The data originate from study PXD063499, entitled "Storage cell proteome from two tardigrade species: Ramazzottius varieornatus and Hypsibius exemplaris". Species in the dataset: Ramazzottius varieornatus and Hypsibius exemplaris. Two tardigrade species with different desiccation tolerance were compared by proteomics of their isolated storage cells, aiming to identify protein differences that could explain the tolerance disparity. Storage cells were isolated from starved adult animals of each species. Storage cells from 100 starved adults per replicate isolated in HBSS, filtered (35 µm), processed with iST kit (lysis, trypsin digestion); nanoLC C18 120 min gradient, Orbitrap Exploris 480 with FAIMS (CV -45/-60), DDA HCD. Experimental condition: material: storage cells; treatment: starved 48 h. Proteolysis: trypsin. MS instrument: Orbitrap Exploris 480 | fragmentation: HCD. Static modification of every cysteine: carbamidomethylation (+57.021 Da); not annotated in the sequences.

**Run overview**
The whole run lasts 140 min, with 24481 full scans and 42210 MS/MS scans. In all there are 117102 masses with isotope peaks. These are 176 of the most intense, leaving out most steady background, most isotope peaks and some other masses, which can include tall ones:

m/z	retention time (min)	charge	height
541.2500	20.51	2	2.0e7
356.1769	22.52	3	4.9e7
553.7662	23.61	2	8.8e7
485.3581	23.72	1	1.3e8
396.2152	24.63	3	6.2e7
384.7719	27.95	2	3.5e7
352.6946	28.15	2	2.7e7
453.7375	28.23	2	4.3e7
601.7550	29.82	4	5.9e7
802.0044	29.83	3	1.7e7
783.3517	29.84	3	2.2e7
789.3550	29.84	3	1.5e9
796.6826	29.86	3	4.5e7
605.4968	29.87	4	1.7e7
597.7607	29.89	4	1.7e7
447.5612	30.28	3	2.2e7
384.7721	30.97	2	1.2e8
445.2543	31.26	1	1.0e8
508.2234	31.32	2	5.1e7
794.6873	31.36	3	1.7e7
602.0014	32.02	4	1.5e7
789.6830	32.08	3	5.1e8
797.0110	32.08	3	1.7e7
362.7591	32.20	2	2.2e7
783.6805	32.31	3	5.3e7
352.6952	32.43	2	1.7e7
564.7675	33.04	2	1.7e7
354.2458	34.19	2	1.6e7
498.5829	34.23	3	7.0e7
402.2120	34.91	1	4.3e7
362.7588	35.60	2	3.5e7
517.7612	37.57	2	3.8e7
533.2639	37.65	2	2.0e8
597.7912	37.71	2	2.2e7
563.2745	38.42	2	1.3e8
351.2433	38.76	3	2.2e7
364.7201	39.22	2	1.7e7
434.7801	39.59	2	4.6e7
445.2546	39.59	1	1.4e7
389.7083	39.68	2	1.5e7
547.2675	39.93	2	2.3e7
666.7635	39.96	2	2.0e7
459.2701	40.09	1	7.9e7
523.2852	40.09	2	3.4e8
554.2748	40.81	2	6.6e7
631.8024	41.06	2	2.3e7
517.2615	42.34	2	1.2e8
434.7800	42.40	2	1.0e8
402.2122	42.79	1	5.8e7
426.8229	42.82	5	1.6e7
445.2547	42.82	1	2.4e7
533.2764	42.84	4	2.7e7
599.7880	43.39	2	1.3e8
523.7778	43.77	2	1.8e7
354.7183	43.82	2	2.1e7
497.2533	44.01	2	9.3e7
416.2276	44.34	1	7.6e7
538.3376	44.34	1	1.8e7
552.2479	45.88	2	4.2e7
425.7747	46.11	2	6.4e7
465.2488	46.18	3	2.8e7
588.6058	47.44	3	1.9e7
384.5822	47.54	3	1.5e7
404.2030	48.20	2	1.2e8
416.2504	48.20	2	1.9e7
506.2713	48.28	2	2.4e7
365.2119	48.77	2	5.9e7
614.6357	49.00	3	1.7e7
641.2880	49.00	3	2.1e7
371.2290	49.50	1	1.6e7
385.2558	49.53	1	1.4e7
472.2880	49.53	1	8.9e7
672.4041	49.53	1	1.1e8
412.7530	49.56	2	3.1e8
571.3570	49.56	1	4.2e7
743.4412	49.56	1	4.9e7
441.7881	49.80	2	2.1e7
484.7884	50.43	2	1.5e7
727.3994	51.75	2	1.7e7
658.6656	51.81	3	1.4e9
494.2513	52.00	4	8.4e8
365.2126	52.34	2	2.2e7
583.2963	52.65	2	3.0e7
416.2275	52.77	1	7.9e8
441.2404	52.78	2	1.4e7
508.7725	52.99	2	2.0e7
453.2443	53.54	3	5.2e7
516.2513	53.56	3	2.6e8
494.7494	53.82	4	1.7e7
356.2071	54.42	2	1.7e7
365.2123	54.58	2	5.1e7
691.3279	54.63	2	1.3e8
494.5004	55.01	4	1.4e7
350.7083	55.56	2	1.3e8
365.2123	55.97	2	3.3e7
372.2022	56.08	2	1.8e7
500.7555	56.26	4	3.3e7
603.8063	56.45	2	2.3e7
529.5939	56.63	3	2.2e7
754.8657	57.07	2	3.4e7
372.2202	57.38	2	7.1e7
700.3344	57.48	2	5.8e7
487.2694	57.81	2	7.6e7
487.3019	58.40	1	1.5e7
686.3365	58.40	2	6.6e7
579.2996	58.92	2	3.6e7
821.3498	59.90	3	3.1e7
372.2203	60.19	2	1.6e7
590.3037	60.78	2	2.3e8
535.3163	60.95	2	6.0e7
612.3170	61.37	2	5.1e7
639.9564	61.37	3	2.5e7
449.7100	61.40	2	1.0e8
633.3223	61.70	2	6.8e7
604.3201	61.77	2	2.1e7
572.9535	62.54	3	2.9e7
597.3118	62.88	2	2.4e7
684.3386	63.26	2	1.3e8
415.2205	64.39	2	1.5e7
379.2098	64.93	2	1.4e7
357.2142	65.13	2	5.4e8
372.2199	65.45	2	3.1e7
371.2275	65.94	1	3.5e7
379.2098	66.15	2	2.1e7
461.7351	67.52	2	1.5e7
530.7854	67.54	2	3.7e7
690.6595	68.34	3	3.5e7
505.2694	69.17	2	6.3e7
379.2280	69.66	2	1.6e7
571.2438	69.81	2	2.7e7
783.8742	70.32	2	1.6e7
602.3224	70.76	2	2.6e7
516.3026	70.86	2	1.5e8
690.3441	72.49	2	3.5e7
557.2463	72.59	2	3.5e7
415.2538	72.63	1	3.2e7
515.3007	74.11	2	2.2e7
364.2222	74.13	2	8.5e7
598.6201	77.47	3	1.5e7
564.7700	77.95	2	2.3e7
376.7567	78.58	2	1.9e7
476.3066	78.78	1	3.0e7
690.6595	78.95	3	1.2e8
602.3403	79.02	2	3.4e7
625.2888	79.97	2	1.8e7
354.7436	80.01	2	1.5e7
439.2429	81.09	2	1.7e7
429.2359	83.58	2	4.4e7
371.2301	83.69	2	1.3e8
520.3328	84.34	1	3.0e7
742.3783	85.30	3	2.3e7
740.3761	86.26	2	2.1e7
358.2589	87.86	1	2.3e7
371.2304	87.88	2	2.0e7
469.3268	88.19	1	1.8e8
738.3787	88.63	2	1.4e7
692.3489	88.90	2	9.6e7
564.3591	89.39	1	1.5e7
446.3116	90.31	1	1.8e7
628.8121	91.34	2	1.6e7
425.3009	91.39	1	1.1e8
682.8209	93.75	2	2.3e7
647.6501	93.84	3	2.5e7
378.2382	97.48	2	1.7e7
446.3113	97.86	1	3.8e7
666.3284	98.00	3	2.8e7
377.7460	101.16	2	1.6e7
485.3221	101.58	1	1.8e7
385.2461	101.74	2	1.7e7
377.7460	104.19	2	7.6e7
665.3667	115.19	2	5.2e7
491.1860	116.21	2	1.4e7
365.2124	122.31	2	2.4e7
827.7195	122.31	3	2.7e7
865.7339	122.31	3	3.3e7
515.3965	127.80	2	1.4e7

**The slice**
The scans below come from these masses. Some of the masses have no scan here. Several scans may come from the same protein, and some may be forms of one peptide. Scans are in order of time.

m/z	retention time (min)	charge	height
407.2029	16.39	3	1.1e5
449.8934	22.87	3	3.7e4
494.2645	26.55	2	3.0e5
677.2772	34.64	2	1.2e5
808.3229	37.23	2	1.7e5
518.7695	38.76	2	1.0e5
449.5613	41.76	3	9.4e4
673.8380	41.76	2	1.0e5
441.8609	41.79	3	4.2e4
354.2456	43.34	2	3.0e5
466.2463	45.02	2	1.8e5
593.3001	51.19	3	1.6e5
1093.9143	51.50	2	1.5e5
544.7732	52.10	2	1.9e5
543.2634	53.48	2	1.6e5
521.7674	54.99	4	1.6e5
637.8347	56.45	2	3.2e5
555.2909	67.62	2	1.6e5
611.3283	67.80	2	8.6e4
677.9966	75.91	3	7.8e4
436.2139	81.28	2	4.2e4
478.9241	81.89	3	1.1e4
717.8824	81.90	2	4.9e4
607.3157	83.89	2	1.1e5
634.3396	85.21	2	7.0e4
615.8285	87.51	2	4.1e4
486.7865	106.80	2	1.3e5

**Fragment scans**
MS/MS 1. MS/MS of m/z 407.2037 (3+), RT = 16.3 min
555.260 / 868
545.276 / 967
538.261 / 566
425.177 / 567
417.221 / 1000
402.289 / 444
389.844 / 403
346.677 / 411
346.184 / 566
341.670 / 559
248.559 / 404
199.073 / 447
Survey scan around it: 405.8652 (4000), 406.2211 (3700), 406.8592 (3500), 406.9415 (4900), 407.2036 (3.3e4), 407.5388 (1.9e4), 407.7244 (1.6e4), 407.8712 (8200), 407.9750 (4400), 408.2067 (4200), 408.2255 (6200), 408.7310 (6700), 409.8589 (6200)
Possible sequences: {"[+42.0106]-SSHAIHQAGNR": "99%"}
Protein: Programmed cell death protein 4 (BV898_02046, A0A1W0X9C4)
Fragment assignments: b2-H2O 199.073, y6++ 341.670, y3 346.184, y4 417.221, b4 425.177, b5 538.261, y5 545.276

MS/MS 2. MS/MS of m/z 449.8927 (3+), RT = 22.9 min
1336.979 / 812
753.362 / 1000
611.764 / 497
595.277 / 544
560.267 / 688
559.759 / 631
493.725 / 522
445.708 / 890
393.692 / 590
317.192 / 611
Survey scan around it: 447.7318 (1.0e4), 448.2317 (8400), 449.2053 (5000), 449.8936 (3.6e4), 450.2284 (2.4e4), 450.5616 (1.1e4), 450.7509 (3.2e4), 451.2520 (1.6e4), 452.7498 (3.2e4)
Possible sequences: {"TKLDHGTDYAAR": "90%"}
Protein: Pancreatic triacylglycerol lipase (BV898_01276, A0A1W0XC26)
Fragment assignments: y3 317.192, y8++ 445.708, y10++ 559.759, y5 595.277, y7 753.362

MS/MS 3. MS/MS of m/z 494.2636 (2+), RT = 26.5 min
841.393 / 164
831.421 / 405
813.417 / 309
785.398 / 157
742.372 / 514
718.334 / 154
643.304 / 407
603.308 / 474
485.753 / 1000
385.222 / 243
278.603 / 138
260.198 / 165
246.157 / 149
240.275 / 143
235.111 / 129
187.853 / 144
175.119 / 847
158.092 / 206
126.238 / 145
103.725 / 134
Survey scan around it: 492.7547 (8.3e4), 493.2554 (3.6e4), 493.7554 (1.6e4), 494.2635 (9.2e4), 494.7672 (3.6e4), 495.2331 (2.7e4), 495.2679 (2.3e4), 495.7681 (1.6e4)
Possible sequences: {"RLDEEVAR": "99%"}
Protein: Adenosylhomocysteinase (BV898_01427, A0A1W0XBE7)
Fragment assignments: y1-NH3 158.092, y1 175.119, y2 246.157, b3 385.222, precursor-NH3++ 485.753, y5 603.308, b5 643.304, y6 718.334, b6 742.372, b7 813.417, y7 831.421

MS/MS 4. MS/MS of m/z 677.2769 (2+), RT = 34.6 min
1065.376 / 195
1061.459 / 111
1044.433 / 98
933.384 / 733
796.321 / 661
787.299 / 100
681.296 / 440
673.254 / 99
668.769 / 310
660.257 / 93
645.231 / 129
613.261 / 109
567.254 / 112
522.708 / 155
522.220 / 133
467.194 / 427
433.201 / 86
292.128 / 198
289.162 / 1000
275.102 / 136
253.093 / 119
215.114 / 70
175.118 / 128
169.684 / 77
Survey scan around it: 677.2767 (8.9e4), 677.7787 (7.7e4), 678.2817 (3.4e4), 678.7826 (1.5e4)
Possible sequences: {"[+42.0106]-SYQHDNYDNR": "99%"}
Protein: Eukaryotic translation initiation factor 3 subunit L (BV898_02214, A0A1W0X8J8)
Fragment assignments: y1 175.118, HD internal 253.093, b2-H2O 275.102, y2 289.162, YQ internal 292.128, y7++ 467.194, y8-H2O++ 522.220, y8-NH3++ 522.708, y4 567.254, precursor-NH3++ 668.769, b5 673.254, y5 681.296, b6 787.299, y6 796.321, y7 933.384, b8 1065.376

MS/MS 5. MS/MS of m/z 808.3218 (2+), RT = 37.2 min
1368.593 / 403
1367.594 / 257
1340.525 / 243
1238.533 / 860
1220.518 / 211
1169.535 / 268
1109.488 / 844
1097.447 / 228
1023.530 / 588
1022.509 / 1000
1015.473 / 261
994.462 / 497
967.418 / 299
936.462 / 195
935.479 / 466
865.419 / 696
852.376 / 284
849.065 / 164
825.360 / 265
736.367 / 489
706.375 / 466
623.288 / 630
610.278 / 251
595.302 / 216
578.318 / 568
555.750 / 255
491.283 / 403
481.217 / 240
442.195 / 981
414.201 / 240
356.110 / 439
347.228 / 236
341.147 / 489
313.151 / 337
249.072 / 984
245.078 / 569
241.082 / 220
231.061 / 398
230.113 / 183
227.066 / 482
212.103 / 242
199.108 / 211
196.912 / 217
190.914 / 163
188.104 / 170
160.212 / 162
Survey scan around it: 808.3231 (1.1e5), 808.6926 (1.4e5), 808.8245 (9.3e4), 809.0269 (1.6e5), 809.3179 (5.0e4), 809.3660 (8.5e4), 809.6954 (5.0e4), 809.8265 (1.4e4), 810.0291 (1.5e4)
Possible sequences: {"AASNAAHIEEDEEDD": "99%"}
Protein: Programmed cell death protein 4 (BV898_02046, A0A1W0X9C4)
Fragment assignments: b3-H2O 212.103, b3 230.113, y2-H2O 231.061, y2 249.072, b7 623.288, b8 736.367, b9 865.419, b10 994.462, b11 1109.488, b12-H2O 1220.518, b12 1238.533, b13 1367.594, b13 isotope 1368.593

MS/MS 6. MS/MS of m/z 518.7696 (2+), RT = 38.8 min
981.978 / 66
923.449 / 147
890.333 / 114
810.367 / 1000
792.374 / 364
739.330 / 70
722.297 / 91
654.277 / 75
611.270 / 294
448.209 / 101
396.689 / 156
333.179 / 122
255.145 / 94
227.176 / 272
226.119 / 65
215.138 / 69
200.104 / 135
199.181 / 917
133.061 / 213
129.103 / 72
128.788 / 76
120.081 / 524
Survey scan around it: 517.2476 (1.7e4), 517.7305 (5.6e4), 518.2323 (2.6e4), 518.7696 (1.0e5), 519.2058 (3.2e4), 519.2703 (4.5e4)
Possible sequences: {"IIAQYDEGK": "95%"}
Protein: Mitochondrial import receptor subunit TOM40-like protein 1 (BV898_12550, A0A1W0WDI7)
Fragment assignments: y1-H2O 129.103, a2 199.181, AQ internal 200.104, b2 227.176, y3 333.179, y4 448.209, y5 611.270, y6-NH3 722.297, y6 739.330, y7 810.367, y8 923.449

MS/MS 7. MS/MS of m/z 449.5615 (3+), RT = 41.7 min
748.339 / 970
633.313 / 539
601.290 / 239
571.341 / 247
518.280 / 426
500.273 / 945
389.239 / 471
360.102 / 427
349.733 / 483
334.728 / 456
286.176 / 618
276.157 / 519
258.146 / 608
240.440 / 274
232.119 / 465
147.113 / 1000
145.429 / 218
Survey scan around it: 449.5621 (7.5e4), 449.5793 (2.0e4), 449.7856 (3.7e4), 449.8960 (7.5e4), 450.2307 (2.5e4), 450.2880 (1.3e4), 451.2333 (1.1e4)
Possible sequences: {"LKEEVDDELEK": "99%"}
Protein: Programmed cell death protein 4 (BV898_02046, A0A1W0X9C4)
Fragment assignments: y1 147.113, y2-H2O 258.146, y2 276.157, DDE internal 360.102, y3 389.239, b4 500.273, y4 518.280, y5 633.313, y6 748.339

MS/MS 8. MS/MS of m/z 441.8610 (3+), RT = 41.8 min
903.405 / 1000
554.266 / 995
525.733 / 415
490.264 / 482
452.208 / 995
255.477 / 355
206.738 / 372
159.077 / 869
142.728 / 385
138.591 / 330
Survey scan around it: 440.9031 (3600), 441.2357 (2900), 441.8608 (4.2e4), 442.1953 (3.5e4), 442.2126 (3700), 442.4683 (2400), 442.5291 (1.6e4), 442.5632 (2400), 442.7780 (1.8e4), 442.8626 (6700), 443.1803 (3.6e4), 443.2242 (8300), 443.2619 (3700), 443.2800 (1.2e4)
Possible sequences: {"TGDFPDHPM[+15.9949]YK": "90%"}
Protein: Eukaryotic translation initiation factor 3 subunit L (BV898_02214, A0A1W0X8J8)
Fragment assignments: b2 159.077, y7++ 452.208, y4-CH4SO 490.264, y8++ 525.733, y4 554.266, y7 903.405

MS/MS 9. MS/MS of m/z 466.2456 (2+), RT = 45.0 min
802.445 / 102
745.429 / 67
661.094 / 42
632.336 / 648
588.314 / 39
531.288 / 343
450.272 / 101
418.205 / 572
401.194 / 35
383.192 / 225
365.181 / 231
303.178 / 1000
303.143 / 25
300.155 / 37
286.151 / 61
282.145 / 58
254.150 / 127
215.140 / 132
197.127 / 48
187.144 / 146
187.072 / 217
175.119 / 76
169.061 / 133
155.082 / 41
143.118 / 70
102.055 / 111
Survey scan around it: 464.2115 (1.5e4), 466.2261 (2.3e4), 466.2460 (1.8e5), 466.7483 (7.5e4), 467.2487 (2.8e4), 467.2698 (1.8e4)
Possible sequences: {"EGLTIDQR": "99%"}
Protein: Eukaryotic translation initiation factor 3 subunit L (BV898_02214, A0A1W0X8J8)
Fragment assignments: a1 102.055, b2-H2O 169.061, y1 175.119, b2 187.072, LT-CO internal 187.144, LT-H2O internal 197.127, LT internal 215.140, b3-H2O 282.145, y2-NH3 286.151, b3 300.155, y2 303.178, b4-H2O 383.192, y3 418.205, y4 531.288, y5 632.336, y6 745.429, y7 802.445

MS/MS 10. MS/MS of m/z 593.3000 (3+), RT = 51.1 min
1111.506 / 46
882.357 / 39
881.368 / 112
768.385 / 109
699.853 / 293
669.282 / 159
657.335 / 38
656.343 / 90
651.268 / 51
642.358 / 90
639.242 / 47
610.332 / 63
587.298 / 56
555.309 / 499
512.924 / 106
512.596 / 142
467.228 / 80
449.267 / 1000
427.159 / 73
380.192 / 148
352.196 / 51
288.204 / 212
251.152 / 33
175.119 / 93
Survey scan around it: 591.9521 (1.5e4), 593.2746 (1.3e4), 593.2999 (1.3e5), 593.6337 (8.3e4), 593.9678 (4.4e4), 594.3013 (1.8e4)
Possible sequences: {"[+42.0106]-SLHSSDPDVRPQEIR": "99%"}
Protein: Uncharacterized protein (BV898_07031, A0A1W0WUV0)
Fragment assignments: y1 175.119, LH internal 251.152, y2 288.204, a3 352.196, b3 380.192, HSSD internal 427.159, y7++ 449.267, b4 467.228, y9++ 555.309, precursor-H2O+++ 587.298, y5 642.358, b6-H2O 651.268, y11++ 656.343, b6 669.282, y12++ 699.853, y13++ 768.385, b8 881.368

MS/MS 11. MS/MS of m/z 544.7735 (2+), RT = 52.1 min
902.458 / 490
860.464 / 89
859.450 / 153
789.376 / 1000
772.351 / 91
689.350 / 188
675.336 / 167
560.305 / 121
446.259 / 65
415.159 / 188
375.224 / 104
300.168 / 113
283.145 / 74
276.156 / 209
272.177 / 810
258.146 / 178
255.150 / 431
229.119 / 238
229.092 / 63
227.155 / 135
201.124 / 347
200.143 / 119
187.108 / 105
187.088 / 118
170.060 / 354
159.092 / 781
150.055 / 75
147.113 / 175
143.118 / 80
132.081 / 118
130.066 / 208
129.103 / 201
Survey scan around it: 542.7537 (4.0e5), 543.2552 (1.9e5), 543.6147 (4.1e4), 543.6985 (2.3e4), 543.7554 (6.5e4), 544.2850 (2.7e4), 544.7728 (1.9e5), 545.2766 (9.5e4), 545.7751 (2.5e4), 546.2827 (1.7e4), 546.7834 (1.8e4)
Possible sequences: {"WLNDNAVEK": "99%"}
Protein: Adenosylhomocysteinase (BV898_01427, A0A1W0XBE7)
Fragment assignments: y1-H2O 129.103, y1 147.113, immonium W 159.092, VE-CO internal 201.124, VE internal 229.119, y2-H2O 258.146, a2 272.177, y2 276.156, b2 300.168, y3 375.224, NDNA internal 415.159, y4 446.259, y5 560.305, y6 675.336, y7-NH3 772.351, y7 789.376, y8 902.458

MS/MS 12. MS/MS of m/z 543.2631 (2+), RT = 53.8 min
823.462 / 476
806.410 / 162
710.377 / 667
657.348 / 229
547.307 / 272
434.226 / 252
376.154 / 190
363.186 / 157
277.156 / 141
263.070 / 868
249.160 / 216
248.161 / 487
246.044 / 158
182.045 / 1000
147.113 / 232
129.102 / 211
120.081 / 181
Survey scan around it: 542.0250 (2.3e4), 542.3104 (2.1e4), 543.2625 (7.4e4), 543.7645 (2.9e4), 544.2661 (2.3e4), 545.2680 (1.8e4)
Possible sequences: {"DM[+15.9949]IYIADTK": "99%"}
Protein: Eukaryotic translation initiation factor 3 subunit L (BV898_02214, A0A1W0X8J8)
Fragment assignments: y1-H2O 129.102, y1 147.113, y2 248.161, IY-CO internal 249.160, b2 263.070, IY internal 277.156, y3 363.186, b3 376.154, y4 434.226, y5 547.307, y6 710.377, y7 823.462

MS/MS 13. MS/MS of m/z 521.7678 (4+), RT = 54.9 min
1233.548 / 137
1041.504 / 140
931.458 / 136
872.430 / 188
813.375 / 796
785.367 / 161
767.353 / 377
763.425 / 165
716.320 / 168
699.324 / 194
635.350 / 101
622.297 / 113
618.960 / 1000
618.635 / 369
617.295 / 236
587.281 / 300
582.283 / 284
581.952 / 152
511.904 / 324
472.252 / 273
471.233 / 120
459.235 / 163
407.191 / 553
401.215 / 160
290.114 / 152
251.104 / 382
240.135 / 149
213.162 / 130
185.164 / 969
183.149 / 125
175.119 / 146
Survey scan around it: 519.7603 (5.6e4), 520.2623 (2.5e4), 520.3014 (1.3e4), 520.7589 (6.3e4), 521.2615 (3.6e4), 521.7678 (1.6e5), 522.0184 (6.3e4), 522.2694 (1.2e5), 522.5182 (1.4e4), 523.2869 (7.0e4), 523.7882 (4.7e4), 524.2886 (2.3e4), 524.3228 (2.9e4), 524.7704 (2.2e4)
Possible sequences: {"VIQPLHYYEKPEDAPER": "99%"}
Protein: NADPH-dependent FMN reductase-like domain-containing protein (BV898_19290, A0A9X6NKL3)
Fragment assignments: y1 175.119, a2 185.164, b2 213.162, y3 401.215, y7++ 407.191, y8++ 471.233, y4 472.252, y12+++ 511.904, y14+++ 581.952, y14+++ isotope 582.283, y5 587.281, y10++ 617.295, y6 716.320, y12++ 767.353, y7 813.375, y14++ 872.430

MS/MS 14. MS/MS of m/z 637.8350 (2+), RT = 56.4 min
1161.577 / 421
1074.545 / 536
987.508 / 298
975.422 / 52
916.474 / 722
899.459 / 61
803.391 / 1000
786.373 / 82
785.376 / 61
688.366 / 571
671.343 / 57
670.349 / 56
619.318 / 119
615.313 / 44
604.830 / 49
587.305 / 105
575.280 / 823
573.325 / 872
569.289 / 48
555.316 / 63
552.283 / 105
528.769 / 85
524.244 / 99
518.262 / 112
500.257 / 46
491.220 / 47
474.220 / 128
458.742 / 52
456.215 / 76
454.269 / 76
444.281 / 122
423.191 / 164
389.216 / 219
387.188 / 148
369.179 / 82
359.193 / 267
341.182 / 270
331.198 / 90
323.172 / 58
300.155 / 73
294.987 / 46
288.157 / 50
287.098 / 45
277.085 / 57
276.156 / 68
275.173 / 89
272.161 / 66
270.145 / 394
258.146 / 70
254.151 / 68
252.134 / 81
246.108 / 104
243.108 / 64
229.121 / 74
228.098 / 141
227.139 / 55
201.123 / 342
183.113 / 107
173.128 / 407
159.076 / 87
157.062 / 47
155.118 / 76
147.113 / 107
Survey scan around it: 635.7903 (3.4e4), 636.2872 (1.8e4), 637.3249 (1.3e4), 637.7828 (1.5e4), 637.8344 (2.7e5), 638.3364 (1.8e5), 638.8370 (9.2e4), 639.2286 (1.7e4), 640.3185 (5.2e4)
Possible sequences: {"LSSALDIGENQK": "99%"}
Protein: Dolichyl-diphosphooligosaccharide--protein glycosyltransferase subunit 2 (BV898_09565, A0A1W0WM13)
Fragment assignments: y1 147.113, SA internal 159.076, a2 173.128, b2-H2O 183.113, b2 201.123, SSA-H2O internal 228.098, LD internal 229.121, NQ internal 243.108, SSA internal 246.108, SAL-H2O internal 254.151, y2-NH3 258.146, b3-H2O 270.145, SAL internal 272.161, y2 275.173, b3 288.157, ALD internal 300.155, a4 331.198, b4-H2O 341.182, b4 359.193, SALD internal 387.188, y3 389.216, b5-H2O 454.269, y8++ 458.742, y4 518.262, y10-H2O++ 528.769, b6-H2O 569.289, y5 575.280, b6 587.305, y6-H2O 670.349, y6-NH3 671.343, y6 688.366, y7-H2O 785.376, y7-NH3 786.373, y7 803.391, y8-NH3 899.459, y8 916.474, y9 987.508, y10 1074.545, y11 1161.577

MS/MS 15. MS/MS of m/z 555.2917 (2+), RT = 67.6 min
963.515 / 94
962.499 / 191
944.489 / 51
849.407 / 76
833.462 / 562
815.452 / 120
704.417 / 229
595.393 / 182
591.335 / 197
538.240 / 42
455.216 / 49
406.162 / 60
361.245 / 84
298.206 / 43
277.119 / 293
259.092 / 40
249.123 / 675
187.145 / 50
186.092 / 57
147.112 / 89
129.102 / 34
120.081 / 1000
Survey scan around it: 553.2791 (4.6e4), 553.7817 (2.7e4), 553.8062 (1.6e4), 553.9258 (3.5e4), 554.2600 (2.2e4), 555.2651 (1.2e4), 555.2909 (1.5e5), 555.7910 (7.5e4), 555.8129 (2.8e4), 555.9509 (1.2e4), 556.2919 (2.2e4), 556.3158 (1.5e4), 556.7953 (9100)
Possible sequences: {"FEELTETLK": "99%"}
Protein: Eukaryotic translation initiation factor 3 subunit L (BV898_02214, A0A1W0X8J8)
Fragment assignments: immonium F 120.081, y1-H2O 129.102, y1 147.112, a2 249.123, EE internal 259.092, b2 277.119, y3 361.245, b3 406.162, y5 591.335, y6 704.417, y7-H2O 815.452, y7 833.462, y8-H2O 944.489, y8 962.499

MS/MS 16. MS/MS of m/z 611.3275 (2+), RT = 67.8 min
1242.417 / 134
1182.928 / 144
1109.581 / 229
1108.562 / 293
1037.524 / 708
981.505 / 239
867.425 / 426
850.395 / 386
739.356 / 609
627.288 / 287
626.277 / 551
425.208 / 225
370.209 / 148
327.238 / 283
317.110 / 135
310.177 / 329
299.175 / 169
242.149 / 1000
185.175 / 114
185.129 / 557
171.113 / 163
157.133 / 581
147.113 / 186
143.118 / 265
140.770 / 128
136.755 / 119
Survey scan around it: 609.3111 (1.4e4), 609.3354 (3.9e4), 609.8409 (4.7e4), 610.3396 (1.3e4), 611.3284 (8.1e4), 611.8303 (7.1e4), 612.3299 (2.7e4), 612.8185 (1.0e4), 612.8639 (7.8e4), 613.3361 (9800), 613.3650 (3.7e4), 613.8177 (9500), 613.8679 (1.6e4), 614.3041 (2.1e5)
Possible sequences: {"LAGLQISNDYK": "99%"}
Protein: Mitochondrial import receptor subunit TOM40-like protein 1 (BV898_12550, A0A1W0WDI7)
Fragment assignments: GL-CO internal 143.118, y1 147.113, a2 157.133, GL internal 171.113, b2 185.129, b3 242.149, y2 310.177, SND internal 317.110, AGLQ internal 370.209, y3 425.208, y5 626.277, y6 739.356, y7-NH3 850.395, y7 867.425, y9 1037.524, y10 1108.562

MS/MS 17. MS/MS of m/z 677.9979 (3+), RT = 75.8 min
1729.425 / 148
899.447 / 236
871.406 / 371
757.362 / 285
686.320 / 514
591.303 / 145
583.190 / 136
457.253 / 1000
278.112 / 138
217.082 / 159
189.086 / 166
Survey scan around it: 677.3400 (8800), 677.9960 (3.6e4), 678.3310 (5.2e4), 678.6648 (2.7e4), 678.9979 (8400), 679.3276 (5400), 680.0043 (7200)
Possible sequences: {"SEIQEQLAVYNAGGDPNAR": "90%"}
Protein: Eukaryotic translation initiation factor 3 subunit L (BV898_02214, A0A1W0X8J8)
Fragment assignments: a2 189.086, b2 217.082, YN internal 278.112, y4 457.253, y7 686.320, y8 757.362, y9 871.406, b8 899.447

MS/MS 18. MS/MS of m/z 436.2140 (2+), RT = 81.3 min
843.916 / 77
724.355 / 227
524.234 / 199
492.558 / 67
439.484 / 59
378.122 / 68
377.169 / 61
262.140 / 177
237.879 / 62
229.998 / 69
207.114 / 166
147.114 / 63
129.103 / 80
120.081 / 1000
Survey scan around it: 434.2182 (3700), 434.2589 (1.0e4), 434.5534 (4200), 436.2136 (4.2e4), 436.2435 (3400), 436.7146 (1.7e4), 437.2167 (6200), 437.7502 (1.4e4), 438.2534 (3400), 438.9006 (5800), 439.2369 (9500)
Possible sequences: {"FSLFDDK": "90%"}
Protein: Cysteine--tRNA ligase, cytoplasmic (BV898_13073, A0A1W0WBT0)
Fragment assignments: immonium F 120.081, y1-H2O 129.103, y1 147.114, a2 207.114, y2 262.140, y3 377.169, y4 524.234, y6 724.355

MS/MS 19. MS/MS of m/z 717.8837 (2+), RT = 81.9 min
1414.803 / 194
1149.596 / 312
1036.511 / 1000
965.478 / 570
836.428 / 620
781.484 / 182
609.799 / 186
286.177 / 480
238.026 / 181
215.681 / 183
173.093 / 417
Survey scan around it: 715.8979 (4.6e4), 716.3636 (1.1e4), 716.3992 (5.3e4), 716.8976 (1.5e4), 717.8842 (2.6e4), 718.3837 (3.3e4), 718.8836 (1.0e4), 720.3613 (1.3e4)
Possible sequences: {"TALLAEGDYNVIR": "90%"}
Protein: Pancreatic triacylglycerol lipase (BV898_01276, A0A1W0XC26)
Fragment assignments: b2 173.093, b3 286.177, y7 836.428, y8 965.478, y9 1036.511, y10 1149.596

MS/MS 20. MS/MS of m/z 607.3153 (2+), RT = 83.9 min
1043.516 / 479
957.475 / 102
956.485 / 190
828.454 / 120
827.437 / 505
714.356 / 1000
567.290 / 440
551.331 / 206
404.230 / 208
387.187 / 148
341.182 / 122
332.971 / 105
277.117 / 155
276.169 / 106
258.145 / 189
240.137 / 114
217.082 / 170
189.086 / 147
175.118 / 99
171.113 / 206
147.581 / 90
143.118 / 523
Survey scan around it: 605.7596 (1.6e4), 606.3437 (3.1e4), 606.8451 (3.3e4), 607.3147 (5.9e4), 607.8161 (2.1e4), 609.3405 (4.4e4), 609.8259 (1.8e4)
Possible sequences: {"GLSEIFYQTR": "99%"}
Protein: Eukaryotic translation initiation factor 3 subunit L (BV898_02214, A0A1W0X8J8)
Fragment assignments: a2 143.118, b2 171.113, y1 175.118, SE-CO internal 189.086, SE internal 217.082, b3-H2O 240.137, b3 258.145, y2 276.169, b4 387.187, y3 404.230, y4 567.290, y5 714.356, y6 827.437, y7 956.485, y8 1043.516

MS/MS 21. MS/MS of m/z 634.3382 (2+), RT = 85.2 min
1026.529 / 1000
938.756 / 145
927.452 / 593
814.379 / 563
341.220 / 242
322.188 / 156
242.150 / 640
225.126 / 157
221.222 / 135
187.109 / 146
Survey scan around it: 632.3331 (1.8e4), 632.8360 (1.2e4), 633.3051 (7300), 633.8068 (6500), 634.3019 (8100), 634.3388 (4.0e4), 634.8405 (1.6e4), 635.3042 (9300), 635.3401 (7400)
Possible sequences: {"LQVLYEAEFR": "90%"}
Protein: Eukaryotic translation initiation factor 3 subunit L (BV898_02214, A0A1W0X8J8)
Fragment assignments: b2-NH3 225.126, b2 242.150, y2 322.188, b3 341.220, y6 814.379, y7 927.452, y8 1026.529

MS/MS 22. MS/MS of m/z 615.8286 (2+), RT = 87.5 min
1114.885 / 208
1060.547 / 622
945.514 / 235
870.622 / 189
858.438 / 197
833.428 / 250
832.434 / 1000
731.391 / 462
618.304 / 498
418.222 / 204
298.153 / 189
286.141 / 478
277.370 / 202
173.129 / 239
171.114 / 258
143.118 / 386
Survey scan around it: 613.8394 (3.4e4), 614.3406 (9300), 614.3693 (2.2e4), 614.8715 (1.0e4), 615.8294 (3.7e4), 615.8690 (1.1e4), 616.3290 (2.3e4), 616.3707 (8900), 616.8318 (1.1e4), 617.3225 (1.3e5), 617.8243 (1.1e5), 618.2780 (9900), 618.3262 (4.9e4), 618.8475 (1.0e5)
Possible sequences: {"VADITLAEWGR": "99%"}
Protein: Adenosylhomocysteinase (BV898_01427, A0A1W0XBE7)
Fragment assignments: a2 143.118, b2 171.114, b3 286.141, y3 418.222, y5 618.304, y6 731.391, y7 832.434, y8 945.514, y9 1060.547

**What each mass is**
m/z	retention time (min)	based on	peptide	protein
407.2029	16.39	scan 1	[+42.0106]-SSHAIHQAGNR	Programmed cell death protein 4 (A0A1W0X9C4)
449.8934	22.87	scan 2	TKLDHGTDYAAR	Pancreatic triacylglycerol lipase (A0A1W0XC26)
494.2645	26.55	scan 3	RLDEEVAR	Adenosylhomocysteinase (A0A1W0XBE7)
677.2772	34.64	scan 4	[+42.0106]-SYQHDNYDNR	Eukaryotic translation initiation factor 3 subunit L (A0A1W0X8J8)
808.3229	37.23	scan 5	AASNAAHIEEDEEDD	Programmed cell death protein 4 (A0A1W0X9C4)
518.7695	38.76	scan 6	IIAQYDEGK	Mitochondrial import receptor subunit TOM40-like protein 1 (A0A1W0WDI7)
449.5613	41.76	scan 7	LKEEVDDELEK	Programmed cell death protein 4 (A0A1W0X9C4)
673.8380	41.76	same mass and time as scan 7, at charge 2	LKEEVDDELEK	Programmed cell death protein 4 (A0A1W0X9C4)
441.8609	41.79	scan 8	TGDFPDHPM[+15.9949]YK	Eukaryotic translation initiation factor 3 subunit L (A0A1W0X8J8)
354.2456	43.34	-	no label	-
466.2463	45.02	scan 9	EGLTIDQR	Eukaryotic translation initiation factor 3 subunit L (A0A1W0X8J8)
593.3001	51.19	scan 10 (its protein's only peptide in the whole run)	[+42.0106]-SLHSSDPDVRPQEIR	Uncharacterized protein (A0A1W0WUV0) (rests on one peptide)
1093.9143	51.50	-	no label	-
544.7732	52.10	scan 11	WLNDNAVEK	Adenosylhomocysteinase (A0A1W0XBE7)
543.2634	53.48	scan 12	DM[+15.9949]IYIADTK	Eukaryotic translation initiation factor 3 subunit L (A0A1W0X8J8)
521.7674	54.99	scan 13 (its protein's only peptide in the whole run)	VIQPLHYYEKPEDAPER	NADPH-dependent FMN reductase-like domain-containing protein (A0A9X6NKL3) (rests on one peptide)
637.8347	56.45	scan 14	LSSALDIGENQK	Dolichyl-diphosphooligosaccharide--protein glycosyltransferase subunit 2 (A0A1W0WM13)
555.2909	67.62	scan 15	FEELTETLK	Eukaryotic translation initiation factor 3 subunit L (A0A1W0X8J8)
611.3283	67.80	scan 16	LAGLQISNDYK	Mitochondrial import receptor subunit TOM40-like protein 1 (A0A1W0WDI7)
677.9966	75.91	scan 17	SEIQEQLAVYNAGGDPNAR	Eukaryotic translation initiation factor 3 subunit L (A0A1W0X8J8)
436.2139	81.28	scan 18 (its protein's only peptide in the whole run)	FSLFDDK	Cysteine--tRNA ligase, cytoplasmic (A0A1W0WBT0) (rests on one peptide)
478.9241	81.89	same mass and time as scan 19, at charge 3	TALLAEGDYNVIR	Pancreatic triacylglycerol lipase (A0A1W0XC26)
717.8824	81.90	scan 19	TALLAEGDYNVIR	Pancreatic triacylglycerol lipase (A0A1W0XC26)
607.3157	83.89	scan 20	GLSEIFYQTR	Eukaryotic translation initiation factor 3 subunit L (A0A1W0X8J8)
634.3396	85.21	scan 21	LQVLYEAEFR	Eukaryotic translation initiation factor 3 subunit L (A0A1W0X8J8)
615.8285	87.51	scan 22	VADITLAEWGR	Adenosylhomocysteinase (A0A1W0XBE7)
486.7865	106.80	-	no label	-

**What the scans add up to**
- Scans 1, 5 and 7: 3 peptides of Programmed cell death protein 4 (BV898_02046, A0A1W0X9C4). These scans cover residues 2-12, 464-474 and 479-493 of its 493 residues.
- Scans 2 and 19: 2 peptides of Pancreatic triacylglycerol lipase (BV898_01276, A0A1W0XC26). These scans cover residues 121-133 and 599-610 of its 617 residues.
- Scans 3, 11 and 22: 3 peptides of Adenosylhomocysteinase (BV898_01427, A0A1W0XBE7). These scans cover residues 443-453, 750-758 and 829-836 of its 872 residues.
- Scans 4, 8, 9, 12, 15, 17, 20 and 21: 8 peptides of Eukaryotic translation initiation factor 3 subunit L (BV898_02214, A0A1W0X8J8). These scans cover residues 2-11, 115-134, 172-179, 266-284, 287-297, 570-578 and 594-602 of its 612 residues.
- Scans 6 and 16: 2 peptides of Mitochondrial import receptor subunit TOM40-like protein 1 (BV898_12550, A0A1W0WDI7). These scans cover residues 161-180 of its 350 residues.